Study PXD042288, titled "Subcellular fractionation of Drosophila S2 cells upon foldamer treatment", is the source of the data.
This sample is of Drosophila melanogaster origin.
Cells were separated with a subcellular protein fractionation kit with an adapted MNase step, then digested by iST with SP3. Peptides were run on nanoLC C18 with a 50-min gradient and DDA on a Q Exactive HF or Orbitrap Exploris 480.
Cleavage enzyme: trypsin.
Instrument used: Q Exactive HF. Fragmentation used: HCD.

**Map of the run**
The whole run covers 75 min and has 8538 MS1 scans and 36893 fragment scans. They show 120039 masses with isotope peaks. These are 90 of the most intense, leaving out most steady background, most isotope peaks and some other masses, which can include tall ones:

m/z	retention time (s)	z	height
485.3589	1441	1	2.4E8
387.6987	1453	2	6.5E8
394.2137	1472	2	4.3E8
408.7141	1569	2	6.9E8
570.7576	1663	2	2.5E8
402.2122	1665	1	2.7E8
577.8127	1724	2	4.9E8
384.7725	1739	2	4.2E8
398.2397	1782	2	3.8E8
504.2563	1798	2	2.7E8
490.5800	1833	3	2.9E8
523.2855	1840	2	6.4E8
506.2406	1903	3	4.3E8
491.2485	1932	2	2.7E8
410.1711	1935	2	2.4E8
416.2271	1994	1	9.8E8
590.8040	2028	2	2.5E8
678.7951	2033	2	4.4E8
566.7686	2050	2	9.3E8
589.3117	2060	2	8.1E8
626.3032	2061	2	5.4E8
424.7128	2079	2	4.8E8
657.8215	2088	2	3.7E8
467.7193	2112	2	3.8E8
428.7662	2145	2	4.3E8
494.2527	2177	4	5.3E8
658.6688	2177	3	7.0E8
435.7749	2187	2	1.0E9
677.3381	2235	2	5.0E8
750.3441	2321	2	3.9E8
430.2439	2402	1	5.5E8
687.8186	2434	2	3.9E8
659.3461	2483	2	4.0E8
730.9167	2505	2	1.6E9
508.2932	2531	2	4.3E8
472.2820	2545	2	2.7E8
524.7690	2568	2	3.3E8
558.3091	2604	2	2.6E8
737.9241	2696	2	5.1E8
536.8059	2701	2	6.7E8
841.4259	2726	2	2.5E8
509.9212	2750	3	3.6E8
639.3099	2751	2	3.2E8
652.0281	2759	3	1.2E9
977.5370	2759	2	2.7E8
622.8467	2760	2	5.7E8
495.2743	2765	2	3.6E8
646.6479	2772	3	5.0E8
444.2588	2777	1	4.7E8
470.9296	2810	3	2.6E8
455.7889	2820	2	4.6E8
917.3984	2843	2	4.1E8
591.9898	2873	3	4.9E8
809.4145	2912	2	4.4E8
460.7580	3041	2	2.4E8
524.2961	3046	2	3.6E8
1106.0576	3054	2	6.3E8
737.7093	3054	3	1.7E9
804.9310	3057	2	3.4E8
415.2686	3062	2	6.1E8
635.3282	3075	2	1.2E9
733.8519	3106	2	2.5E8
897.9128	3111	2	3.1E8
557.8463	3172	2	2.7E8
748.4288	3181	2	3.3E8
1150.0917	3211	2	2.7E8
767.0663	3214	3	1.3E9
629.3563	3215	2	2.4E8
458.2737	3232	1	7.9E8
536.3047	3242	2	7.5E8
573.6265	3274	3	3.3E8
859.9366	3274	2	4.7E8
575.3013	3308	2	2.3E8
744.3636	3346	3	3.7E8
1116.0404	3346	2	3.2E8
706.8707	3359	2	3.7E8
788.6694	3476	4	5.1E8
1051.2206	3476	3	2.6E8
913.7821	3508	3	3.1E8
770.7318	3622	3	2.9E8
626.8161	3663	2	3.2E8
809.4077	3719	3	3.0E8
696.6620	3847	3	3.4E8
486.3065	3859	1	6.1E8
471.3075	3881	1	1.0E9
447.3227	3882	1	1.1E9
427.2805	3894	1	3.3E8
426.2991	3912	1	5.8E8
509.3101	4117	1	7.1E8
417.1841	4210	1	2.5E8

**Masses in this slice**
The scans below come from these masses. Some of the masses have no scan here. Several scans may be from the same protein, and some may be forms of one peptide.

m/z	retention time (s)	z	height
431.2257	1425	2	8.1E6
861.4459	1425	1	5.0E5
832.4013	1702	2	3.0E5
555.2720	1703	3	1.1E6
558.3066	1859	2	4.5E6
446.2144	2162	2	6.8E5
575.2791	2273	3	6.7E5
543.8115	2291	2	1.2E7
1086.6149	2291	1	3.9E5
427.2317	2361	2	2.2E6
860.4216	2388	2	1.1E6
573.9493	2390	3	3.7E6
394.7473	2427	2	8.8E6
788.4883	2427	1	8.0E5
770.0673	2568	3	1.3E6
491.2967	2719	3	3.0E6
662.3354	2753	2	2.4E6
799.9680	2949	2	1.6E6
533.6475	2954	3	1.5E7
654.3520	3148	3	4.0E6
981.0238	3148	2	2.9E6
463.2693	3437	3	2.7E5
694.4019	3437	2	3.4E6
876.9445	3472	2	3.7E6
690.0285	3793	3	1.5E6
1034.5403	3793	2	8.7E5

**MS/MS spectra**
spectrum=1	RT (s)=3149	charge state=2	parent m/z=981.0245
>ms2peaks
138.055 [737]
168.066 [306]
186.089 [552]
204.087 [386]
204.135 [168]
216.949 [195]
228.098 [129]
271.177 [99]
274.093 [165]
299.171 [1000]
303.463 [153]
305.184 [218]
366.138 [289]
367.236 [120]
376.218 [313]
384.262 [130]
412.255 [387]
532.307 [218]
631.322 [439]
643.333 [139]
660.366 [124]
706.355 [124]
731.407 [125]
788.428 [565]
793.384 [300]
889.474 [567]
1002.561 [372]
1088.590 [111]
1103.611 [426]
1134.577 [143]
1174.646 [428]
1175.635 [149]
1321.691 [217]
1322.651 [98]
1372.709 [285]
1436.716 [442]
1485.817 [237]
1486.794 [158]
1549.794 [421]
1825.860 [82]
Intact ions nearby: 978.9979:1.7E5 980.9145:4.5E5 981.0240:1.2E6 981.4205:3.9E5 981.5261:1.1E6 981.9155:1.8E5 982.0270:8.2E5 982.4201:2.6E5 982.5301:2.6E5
Hits: {"ANIILDM[Oxidation]ATLTGAQGVATGK": "secure"}
From: Putative cytoplasmic aminopeptidase (grsm, Q9NHV8)
Labelled peaks:
186.089  b2
204.135  y2
271.177  a3
299.171  b3
305.184  y3
376.218  y4
384.262  a4
412.255  b4
532.307  y6
643.333  y7-NH3
660.366  y7
731.407  y8
788.428  y9
889.474  y10
1002.561  y11
1103.611  y12
1174.646  y13
1321.691  y14
1372.709  y15-CH4SO
1436.716  y15
1549.794  y16

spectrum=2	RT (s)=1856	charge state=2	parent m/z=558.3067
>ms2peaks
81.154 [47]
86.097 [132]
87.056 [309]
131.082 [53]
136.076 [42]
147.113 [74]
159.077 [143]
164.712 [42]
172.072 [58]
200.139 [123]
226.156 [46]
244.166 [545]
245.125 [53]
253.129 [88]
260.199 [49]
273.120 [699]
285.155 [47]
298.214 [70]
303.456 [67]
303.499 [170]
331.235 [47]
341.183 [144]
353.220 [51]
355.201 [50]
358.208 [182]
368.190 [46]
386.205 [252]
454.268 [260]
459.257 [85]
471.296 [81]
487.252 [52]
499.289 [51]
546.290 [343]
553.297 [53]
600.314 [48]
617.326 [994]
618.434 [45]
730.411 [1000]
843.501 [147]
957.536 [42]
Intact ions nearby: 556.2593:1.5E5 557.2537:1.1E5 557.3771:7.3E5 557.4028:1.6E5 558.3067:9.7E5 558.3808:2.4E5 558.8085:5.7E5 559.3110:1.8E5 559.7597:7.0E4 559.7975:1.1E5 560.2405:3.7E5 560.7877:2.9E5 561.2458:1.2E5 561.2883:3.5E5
Hits: {"TGNLLASSQPK": "secure"}
From: Putative cytoplasmic aminopeptidase (grsm, Q9NHV8)
Labelled peaks:
86.097  immonium L/I
87.056  immonium N
131.082  a2
147.113  y1
159.077  b2
172.072  int GN
226.156  y2-H2O
244.166  y2
245.125  a3
273.120  b3
285.155  int GNL
298.214  int LLA
355.201  y3-NH3
358.208  a4
368.190  b4-H2O
386.205  b4
459.257  y4
471.296  a5
499.289  b5
546.290  y5
553.297  b6-NH3
617.326  y6
730.411  y7
843.501  y8
957.536  y9

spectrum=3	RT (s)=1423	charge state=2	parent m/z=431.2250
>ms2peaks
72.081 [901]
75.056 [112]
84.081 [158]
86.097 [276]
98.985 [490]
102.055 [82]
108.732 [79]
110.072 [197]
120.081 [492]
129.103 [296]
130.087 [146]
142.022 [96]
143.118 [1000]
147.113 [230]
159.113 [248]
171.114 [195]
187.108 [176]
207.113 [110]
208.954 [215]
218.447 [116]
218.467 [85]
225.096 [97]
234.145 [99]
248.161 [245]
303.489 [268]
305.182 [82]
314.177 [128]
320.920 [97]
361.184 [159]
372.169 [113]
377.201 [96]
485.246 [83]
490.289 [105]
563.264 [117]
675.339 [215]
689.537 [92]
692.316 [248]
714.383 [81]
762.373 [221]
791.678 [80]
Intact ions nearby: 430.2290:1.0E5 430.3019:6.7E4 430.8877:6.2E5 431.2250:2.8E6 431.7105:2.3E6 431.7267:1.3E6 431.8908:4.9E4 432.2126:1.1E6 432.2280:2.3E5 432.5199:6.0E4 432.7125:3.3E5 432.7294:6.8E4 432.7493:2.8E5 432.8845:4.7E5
Hits: {"FSHLETK": "probable"}
From: Putative cytoplasmic aminopeptidase (grsm, Q9NHV8)
Labelled peaks:
84.081  immonium K-NH3
86.097  immonium L/I
102.055  immonium E
110.072  immonium H
120.081  immonium F
129.103  y1-H2O
130.087  y1-NH3
147.113  y1
207.113  a2
248.161  y2
314.177  y5^2
372.169  b3
377.201  y3
485.246  b4
490.289  y4
714.383  y6

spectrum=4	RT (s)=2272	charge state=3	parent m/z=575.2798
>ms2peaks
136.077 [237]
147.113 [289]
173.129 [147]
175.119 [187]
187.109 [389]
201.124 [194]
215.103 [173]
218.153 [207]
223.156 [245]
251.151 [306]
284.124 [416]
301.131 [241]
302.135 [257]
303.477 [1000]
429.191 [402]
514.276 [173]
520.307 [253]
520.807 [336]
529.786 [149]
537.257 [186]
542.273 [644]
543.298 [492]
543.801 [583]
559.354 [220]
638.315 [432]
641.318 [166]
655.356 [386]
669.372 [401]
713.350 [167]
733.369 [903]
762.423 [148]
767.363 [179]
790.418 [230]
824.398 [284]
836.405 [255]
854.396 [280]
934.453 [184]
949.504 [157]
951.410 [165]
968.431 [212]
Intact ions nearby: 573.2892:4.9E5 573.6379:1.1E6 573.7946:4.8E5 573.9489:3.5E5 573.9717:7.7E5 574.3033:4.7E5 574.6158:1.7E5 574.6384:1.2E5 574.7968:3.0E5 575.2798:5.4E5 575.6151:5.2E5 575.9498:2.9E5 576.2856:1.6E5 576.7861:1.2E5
Hits: {"YHGAILTNSETW[Trp->Kynurenin]EAK": "probable"}
From: Putative cytoplasmic aminopeptidase (grsm, Q9NHV8)
Labelled peaks:
136.077  immonium Y
147.113  y1
201.124  y2-NH3
218.153  y2
301.131  b2
429.191  b4
514.276  a5
537.257  y4
542.273  b5
638.315  y5
655.356  b6
767.363  y6
854.396  y7
951.410  y8-NH3
968.431  y8

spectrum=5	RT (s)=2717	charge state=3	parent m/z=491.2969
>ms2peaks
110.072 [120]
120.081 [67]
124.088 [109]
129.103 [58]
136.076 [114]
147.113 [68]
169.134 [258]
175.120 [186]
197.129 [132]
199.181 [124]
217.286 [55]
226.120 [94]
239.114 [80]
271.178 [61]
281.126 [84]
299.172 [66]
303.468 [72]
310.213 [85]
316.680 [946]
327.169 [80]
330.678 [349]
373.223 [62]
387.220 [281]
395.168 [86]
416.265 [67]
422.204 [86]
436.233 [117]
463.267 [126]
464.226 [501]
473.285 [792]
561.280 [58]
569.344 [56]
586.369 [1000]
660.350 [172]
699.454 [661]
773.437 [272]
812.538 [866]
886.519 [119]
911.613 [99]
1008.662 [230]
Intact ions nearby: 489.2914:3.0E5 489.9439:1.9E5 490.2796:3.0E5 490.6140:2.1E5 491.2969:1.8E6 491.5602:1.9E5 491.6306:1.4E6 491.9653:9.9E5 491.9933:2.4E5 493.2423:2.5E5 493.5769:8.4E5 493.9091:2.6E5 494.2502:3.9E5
Hits: {"PQTHPVLIIGQLR": "secure"}
From: Putative cytoplasmic aminopeptidase (grsm, Q9NHV8)
Labelled peaks:
110.072  immonium H
169.134  int PV-CO
175.120  y1
197.129  int PV
226.120  b2
239.114  int TH
271.178  y2-NH3
299.172  a3
310.213  int PVL
327.169  b3
330.678  b6^2
387.220  b7^2
416.265  y3
436.233  a4
464.226  b4
473.285  y4
561.280  b5
569.344  y5-NH3
586.369  y5
660.350  b6
699.454  y6
773.437  b7
812.538  y7
886.519  b8
911.613  y8
1008.662  y9

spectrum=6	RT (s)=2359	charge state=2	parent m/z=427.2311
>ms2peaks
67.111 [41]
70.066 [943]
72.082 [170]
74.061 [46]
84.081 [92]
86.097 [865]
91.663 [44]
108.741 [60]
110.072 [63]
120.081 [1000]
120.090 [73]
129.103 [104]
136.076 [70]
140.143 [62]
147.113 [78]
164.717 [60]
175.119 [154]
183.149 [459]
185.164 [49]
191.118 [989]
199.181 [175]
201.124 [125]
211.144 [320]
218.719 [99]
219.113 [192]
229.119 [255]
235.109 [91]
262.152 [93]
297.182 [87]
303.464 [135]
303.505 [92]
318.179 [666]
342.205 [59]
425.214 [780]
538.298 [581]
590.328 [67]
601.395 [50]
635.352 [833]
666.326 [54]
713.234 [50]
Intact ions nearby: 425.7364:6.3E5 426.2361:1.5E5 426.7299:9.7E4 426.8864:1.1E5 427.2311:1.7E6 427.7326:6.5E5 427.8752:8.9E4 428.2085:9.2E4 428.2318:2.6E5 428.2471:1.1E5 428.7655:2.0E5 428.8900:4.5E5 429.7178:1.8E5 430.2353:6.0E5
Hits: {"AFPLYSR": "secure"}
From: Putative cytoplasmic aminopeptidase (grsm, Q9NHV8)
Labelled peaks:
70.066  immonium P
86.097  immonium L/I
120.081  immonium F
136.076  immonium Y
175.119  y1
183.149  int PL-CO
191.118  a2
211.144  int PL
219.113  b2
262.152  y2
318.179  y5^2
425.214  y3
538.298  y4
635.352  y5

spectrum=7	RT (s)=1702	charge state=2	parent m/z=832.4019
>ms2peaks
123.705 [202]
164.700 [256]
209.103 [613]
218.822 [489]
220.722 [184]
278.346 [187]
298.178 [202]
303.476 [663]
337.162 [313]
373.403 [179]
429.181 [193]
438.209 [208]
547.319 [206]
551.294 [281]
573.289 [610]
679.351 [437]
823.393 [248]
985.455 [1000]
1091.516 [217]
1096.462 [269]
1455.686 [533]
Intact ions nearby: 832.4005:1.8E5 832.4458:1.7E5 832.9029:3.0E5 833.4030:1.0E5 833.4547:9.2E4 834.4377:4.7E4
Hits: {"HAGATLQPEGEPEAEK": "probable"}
From: Peptidyl-prolyl cis-trans isomerase E (cyp33, Q9V3G3)
Labelled peaks:
209.103  b2
337.162  b4
438.209  b5
551.294  b6
573.289  y5
679.351  b7
823.393  precursor-H2O^2
985.455  y9
1091.516  b11
1455.686  y14

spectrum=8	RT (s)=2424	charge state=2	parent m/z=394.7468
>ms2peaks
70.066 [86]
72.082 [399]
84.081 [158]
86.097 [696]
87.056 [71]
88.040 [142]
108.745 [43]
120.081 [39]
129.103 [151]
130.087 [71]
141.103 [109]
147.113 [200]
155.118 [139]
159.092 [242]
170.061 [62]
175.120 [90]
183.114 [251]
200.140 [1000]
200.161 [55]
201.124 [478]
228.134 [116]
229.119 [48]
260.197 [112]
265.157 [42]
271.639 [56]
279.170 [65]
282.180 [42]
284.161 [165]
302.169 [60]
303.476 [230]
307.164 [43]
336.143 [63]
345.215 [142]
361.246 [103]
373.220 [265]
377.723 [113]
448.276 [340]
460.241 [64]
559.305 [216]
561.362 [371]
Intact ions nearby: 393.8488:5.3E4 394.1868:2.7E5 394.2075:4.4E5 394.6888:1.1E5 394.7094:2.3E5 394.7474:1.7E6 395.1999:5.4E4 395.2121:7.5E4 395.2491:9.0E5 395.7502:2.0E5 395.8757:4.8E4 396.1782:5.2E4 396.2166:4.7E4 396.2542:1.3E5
Hits: {"NILSTLK": "probable"}
From: Coatomer subunit zeta (zetaCOP-RA, D2NUJ2)
Labelled peaks:
84.081  immonium K-NH3
86.097  immonium L/I
87.056  a1
129.103  y1-H2O
130.087  y1-NH3
147.113  y1
183.114  int LS-H2O
200.140  a2
201.124  int LS
228.134  b2
260.197  y2
284.161  int LST-H2O
302.169  int LST
361.246  y3
448.276  y4
561.362  y5

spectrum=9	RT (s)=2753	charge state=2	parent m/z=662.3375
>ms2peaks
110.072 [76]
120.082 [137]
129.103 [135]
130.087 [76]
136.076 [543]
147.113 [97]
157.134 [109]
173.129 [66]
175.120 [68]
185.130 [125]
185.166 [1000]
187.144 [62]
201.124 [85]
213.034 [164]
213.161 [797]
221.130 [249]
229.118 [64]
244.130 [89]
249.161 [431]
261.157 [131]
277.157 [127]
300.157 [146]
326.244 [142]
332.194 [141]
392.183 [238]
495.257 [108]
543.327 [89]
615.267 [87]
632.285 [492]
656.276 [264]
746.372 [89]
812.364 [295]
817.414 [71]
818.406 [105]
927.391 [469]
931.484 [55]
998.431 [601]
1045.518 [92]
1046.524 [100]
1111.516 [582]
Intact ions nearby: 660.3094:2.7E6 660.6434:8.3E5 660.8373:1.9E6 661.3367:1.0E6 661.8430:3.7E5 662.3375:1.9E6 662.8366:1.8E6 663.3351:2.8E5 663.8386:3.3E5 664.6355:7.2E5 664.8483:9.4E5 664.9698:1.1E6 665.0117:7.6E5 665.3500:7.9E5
Hits: {"LVLADGVC[+58.0055]YANK": "probable"}
From: Putative cytoplasmic aminopeptidase (grsm, Q9NHV8)
Labelled peaks:
129.103  y1-H2O
130.087  y1-NH3
136.076  immonium Y
147.113  y1
157.134  int LA-CO
185.130  int LA
185.166  a2
213.161  b2
244.130  y2-NH3
261.157  y2
300.157  int LAD
326.244  b3
332.194  y3
495.257  y4
656.276  y5
812.364  y7
927.391  y8
998.431  y9
1045.518  b10-H2O
1046.524  b10-H2O+i
1111.516  y10

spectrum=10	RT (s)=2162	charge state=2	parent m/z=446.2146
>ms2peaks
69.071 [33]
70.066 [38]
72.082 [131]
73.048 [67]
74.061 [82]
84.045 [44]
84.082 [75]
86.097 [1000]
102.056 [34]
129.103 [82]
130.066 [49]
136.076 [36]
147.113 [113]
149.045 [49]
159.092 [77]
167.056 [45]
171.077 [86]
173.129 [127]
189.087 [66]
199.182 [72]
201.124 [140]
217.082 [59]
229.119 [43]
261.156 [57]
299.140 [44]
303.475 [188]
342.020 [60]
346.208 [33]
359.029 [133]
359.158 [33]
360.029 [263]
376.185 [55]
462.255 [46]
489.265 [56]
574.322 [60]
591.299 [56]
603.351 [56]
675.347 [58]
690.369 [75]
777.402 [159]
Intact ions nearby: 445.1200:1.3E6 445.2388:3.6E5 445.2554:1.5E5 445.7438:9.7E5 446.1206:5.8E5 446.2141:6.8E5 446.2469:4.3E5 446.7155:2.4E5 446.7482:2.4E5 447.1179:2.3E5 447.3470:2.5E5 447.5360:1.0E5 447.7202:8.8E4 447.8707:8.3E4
Hits: {"TDWLDNK": "secure"}
From: Peptidyl-prolyl cis-trans isomerase E (cyp33, Q9V3G3)
Labelled peaks:
74.061  a1
84.082  immonium K-NH3
86.097  immonium L/I
129.103  y1-H2O
147.113  y1
159.092  immonium W
189.087  a2
217.082  b2
229.119  int LD
261.156  y2
359.158  y3-NH3
376.185  y3
489.265  y4
675.347  y5
Probable second peptide in the scan: ISVEDSLK, 2+, precursor 445.74. Ions: b2 201.124, y4 462.255, y5 591.299, y6 690.369, y7 777.402

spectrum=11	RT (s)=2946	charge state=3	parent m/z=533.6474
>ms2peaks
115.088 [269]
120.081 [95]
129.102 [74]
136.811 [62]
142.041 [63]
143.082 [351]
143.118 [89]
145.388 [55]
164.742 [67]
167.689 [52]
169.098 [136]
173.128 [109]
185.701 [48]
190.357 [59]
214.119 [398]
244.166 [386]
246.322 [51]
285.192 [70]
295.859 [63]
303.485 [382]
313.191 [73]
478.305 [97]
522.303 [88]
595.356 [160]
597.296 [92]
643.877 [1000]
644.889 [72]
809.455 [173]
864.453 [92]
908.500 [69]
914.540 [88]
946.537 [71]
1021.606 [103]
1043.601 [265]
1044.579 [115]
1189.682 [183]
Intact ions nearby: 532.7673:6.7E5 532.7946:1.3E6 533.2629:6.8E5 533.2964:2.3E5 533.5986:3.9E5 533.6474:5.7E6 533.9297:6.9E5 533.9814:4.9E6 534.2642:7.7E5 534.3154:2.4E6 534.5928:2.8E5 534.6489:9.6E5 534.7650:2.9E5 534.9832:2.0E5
Hits: {"AAAVPPALVVLSHEPK": "secure"}
From: Putative cytoplasmic aminopeptidase (grsm, Q9NHV8)
Labelled peaks:
115.088  a2
129.102  y1-H2O
143.082  b2
169.098  int PA
214.119  b3
244.166  y2
285.192  a4
313.191  b4
478.305  int PPALV
595.356  y11^2
597.296  y5
643.877  y12^2
809.455  y7
1021.606  y9
1189.682  y11

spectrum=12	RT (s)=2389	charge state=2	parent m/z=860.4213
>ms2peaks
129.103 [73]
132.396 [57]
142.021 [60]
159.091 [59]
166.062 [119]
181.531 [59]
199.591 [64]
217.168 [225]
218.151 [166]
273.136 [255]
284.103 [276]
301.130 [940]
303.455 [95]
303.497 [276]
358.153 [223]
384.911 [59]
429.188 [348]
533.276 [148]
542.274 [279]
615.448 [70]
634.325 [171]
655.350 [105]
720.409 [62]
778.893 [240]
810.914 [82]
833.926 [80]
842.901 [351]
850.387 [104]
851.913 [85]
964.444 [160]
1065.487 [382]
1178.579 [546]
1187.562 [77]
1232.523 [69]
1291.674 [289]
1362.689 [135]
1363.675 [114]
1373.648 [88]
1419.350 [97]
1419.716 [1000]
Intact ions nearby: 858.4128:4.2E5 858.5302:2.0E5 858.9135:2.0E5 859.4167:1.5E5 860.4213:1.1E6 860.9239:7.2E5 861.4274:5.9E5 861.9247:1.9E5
Compared with scan 4, this peptide measures about 3.99 Da lighter. Shared peaks include scan 4's b2, b4, b5, b6 and y2. Shifted by that mass: scan 4's y4 to 533.276, y5 to 634.325, y7 to 850.387, y8 to 964.444.
Hits: {"YHGAILTNSETWEAK": "secure"}
From: Putative cytoplasmic aminopeptidase (grsm, Q9NHV8)
Labelled peaks:
129.103  y1-H2O
159.091  immonium W
218.151  y2
273.136  a2
301.130  b2
358.153  b3
429.188  b4
533.276  y4
542.274  b5
634.325  y5
655.350  b6
778.893  y14^2
850.387  y7
851.913  precursor-NH3^2
964.444  y8
1065.487  y9
1178.579  y10
1187.562  b11
1291.674  y11
1362.689  y12
1373.648  b12
1419.716  y13

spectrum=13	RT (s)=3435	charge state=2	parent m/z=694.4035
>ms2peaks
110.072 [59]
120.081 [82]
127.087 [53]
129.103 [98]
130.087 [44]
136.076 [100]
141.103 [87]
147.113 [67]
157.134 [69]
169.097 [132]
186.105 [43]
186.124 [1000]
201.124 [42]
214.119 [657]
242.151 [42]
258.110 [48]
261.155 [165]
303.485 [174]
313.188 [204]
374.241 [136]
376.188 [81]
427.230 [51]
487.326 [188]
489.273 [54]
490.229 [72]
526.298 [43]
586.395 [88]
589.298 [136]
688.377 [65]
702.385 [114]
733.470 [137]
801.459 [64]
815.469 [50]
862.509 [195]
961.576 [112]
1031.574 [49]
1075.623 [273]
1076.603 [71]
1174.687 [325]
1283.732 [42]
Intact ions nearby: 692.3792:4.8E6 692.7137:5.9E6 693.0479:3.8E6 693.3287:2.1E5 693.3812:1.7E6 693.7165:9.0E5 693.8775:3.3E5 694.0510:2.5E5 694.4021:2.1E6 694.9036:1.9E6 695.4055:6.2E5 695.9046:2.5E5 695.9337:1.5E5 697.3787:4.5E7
Hits: {"NVVNVEFVLINK": "secure"}
From: Putative cytoplasmic aminopeptidase (grsm, Q9NHV8)
Labelled peaks:
120.081  immonium F
129.103  y1-H2O
130.087  y1-NH3
147.113  y1
186.124  a2
214.119  b2
261.155  y2
313.188  b3
374.241  y3
376.188  int VEF
427.230  b4
487.326  y4
489.273  int EFVL
490.229  int NVEF
526.298  b5
586.395  y5
733.470  y6
862.509  y7
961.576  y8
1075.623  y9
1174.687  y10

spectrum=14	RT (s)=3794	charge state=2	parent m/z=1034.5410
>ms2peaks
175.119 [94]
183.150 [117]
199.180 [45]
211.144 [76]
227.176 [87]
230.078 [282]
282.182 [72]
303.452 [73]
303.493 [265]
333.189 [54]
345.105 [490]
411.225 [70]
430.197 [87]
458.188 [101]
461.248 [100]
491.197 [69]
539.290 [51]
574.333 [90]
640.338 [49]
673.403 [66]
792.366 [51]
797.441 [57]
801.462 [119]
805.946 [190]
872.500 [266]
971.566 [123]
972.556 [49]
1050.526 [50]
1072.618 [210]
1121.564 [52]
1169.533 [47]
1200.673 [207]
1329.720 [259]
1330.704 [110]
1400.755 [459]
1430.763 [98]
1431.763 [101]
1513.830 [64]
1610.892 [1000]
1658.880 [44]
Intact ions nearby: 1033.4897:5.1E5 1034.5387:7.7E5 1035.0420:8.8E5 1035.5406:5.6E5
Hits: {"NDDIPIAEQTVAQVLQSAR": "secure"}
From: Coatomer subunit zeta (zetaCOP-RA, D2NUJ2)
Labelled peaks:
175.119  y1
183.150  int IP-CO
211.144  int IP
230.078  b2
282.182  int PIA
333.189  y3
345.105  b3
411.225  int PIAE
430.197  a4
458.188  b4
461.248  y4
574.333  y5
673.403  y6
797.441  y15-NH3^2
801.462  y7
805.946  y15^2
872.500  y8
971.566  y9
1072.618  y10
1200.673  y11
1329.720  y12
1400.755  y13
1513.830  y14
1610.892  y15

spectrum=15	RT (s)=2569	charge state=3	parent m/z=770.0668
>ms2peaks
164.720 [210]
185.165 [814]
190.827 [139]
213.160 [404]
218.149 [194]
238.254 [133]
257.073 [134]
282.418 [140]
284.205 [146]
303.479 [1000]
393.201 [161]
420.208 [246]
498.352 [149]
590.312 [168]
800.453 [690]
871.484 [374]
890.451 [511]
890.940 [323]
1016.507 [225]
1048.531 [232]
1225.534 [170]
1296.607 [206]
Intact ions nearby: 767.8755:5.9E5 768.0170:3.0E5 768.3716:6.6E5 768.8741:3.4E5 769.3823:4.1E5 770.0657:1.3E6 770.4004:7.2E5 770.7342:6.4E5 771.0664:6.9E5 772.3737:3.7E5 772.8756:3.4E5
Hits: {"IVTNTPAVHM[Oxidation]EEVAPLAVSDAK": "probable"}
From: U3 small nucleolar ribonucleoprotein protein MPP10 (Dmel\CG13097, Q9VLK1)
Labelled peaks:
185.165  a2
213.160  b2
218.149  y2
420.208  y4
590.312  y6
800.453  y8
871.484  y9
890.451  y17^2
1048.531  y20^2

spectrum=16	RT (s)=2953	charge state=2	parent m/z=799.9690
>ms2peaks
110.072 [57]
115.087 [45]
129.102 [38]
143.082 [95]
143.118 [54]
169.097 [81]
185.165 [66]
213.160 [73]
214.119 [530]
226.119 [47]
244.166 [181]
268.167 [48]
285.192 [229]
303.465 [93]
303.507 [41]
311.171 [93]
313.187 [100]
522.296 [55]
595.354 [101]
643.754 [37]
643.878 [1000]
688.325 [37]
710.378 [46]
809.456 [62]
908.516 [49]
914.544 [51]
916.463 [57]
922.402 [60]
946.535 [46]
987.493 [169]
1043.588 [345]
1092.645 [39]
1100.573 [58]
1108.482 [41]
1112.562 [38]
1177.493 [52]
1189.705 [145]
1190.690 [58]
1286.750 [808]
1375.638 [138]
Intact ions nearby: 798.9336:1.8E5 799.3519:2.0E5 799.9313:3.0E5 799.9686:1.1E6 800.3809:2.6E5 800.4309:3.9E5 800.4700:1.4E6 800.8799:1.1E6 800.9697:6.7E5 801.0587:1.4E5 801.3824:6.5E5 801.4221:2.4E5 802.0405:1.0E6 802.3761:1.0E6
The same neutral mass as scan 11, at another charge and at about the same time. The peaks in common include scan 11's b2, b3, b4, y2, y7, y11, y11^2 and y12^2.
Hits: {"AAAVPPALVVLSHEPK": "secure"}
From: Putative cytoplasmic aminopeptidase (grsm, Q9NHV8)
Labelled peaks:
110.072  immonium H
115.087  a2
129.102  y1-H2O
143.082  b2
169.097  int PA
185.165  int LV-CO
213.160  int LV
214.119  b3
244.166  y2
268.167  int AVP
285.192  a4
313.187  b4
595.354  y11^2
643.878  y12^2
710.378  y6
809.456  y7
908.516  y8
1092.645  y10
1189.705  y11
1286.750  y12

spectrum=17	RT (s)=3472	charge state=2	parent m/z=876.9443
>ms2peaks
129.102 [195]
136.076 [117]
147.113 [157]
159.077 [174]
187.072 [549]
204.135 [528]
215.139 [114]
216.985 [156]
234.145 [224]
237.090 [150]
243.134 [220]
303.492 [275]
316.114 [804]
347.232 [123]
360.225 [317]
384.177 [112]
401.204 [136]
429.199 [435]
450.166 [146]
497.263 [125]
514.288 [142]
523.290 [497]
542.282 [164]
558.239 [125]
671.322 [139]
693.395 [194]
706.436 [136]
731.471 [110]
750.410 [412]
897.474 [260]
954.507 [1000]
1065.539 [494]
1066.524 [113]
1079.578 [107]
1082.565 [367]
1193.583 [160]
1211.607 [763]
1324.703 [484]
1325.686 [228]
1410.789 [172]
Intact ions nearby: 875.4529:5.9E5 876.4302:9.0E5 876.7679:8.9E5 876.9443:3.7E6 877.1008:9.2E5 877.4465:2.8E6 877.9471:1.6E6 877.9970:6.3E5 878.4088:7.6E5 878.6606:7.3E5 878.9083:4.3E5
Hits: {"GEELLEQGFGGIYGVGK": "secure"}
From: Putative cytoplasmic aminopeptidase (grsm, Q9NHV8)
Labelled peaks:
129.102  y1-H2O
136.076  immonium Y
147.113  y1
159.077  a2
187.072  b2
204.135  y2
215.139  int EL-CO
243.134  int EL
316.114  b3
360.225  y4
401.204  a4
429.199  b4
514.288  a5
523.290  y5
542.282  b5
671.322  b6
693.395  y7
750.410  y8
954.507  y10
1065.539  y11-NH3
1082.565  y11
1211.607  y12
1324.703  y13

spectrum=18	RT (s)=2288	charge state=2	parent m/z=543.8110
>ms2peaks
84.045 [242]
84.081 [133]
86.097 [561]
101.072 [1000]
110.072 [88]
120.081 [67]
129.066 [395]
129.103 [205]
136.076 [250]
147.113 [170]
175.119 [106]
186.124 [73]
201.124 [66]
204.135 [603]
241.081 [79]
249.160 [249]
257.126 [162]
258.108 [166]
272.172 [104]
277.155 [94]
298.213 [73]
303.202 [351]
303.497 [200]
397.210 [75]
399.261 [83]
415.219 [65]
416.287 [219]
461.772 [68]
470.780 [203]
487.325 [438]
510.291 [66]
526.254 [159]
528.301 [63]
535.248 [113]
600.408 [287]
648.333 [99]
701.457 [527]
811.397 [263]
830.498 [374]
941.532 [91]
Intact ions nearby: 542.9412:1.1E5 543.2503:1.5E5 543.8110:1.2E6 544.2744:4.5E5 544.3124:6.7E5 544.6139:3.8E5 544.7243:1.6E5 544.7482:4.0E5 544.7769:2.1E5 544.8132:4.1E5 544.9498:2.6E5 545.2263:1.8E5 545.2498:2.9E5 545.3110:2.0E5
Hits: {"GAQETIALVGK": "secure"}
From: Putative cytoplasmic aminopeptidase (grsm, Q9NHV8)
Labelled peaks:
84.045  immonium E-H2O
84.081  immonium K-NH3
86.097  immonium L/I
101.072  a2
129.066  b2
129.103  y1-H2O
147.113  y1
186.124  y2-H2O
204.135  y2
257.126  b3
258.108  int QE
298.213  int IAL
303.202  y3
399.261  y4-NH3
415.219  int ETIA
416.287  y4
470.780  y9-H2O^2
487.325  y5
600.408  y6
701.457  y7
830.498  y8
941.532  y9-NH3

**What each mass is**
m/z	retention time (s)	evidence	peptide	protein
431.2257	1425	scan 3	FSHLETK	grsm
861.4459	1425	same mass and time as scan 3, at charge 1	FSHLETK	grsm
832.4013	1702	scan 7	HAGATLQPEGEPEAEK	cyp33
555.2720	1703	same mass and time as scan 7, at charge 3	HAGATLQPEGEPEAEK	cyp33
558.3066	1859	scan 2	TGNLLASSQPK	grsm
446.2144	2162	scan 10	TDWLDNK	cyp33
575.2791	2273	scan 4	YHGAILTNSETW[Trp->Kynurenin]EAK	grsm
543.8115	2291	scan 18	GAQETIALVGK	grsm
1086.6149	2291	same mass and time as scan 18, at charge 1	GAQETIALVGK	grsm
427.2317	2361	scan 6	AFPLYSR	grsm
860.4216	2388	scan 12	YHGAILTNSETWEAK	grsm
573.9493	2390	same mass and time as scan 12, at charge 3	YHGAILTNSETWEAK	grsm
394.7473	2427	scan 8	NILSTLK	zetaCOP-RA
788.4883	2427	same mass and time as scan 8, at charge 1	NILSTLK	zetaCOP-RA
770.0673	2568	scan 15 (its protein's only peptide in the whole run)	IVTNTPAVHM[Oxidation]EEVAPLAVSDAK	U3 small nucleolar ribonucleoprotein protein MPP10 (Q9VLK1) (rests on one peptide)
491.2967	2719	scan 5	PQTHPVLIIGQLR	grsm
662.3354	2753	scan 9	LVLADGVC[+58.0055]YANK	grsm
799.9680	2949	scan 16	AAAVPPALVVLSHEPK	grsm
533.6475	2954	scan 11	AAAVPPALVVLSHEPK	grsm
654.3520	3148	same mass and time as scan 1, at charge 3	ANIILDM[Oxidation]ATLTGAQGVATGK	grsm
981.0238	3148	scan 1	ANIILDM[Oxidation]ATLTGAQGVATGK	grsm
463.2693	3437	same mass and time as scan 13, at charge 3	NVVNVEFVLINK	grsm
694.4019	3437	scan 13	NVVNVEFVLINK	grsm
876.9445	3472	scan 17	GEELLEQGFGGIYGVGK	grsm
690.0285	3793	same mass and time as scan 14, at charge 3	NDDIPIAEQTVAQVLQSAR	zetaCOP-RA
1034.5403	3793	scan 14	NDDIPIAEQTVAQVLQSAR	zetaCOP-RA

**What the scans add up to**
- Scans 1, 2, 3, 4, 5, 6, 9, 11, 12, 13, 16, 17 and 18: 11 peptides of Putative cytoplasmic aminopeptidase (grsm, Q9NHV8). These scans cover residues 41-53, 60-66, 154-160, 162-172, 187-198, 261-304, 391-402 and 406-440 of its 558 residues.
- Scans 7 and 10: 2 peptides of Peptidyl-prolyl cis-trans isomerase E (cyp33, Q9V3G3). These scans cover residues 105-120 and 254-260 of its 300 residues.
- Scans 8 and 14: 2 peptides of Coatomer subunit zeta (zetaCOP-RA, D2NUJ2). These scans cover residues 37-43 and 154-172 of its 181 residues.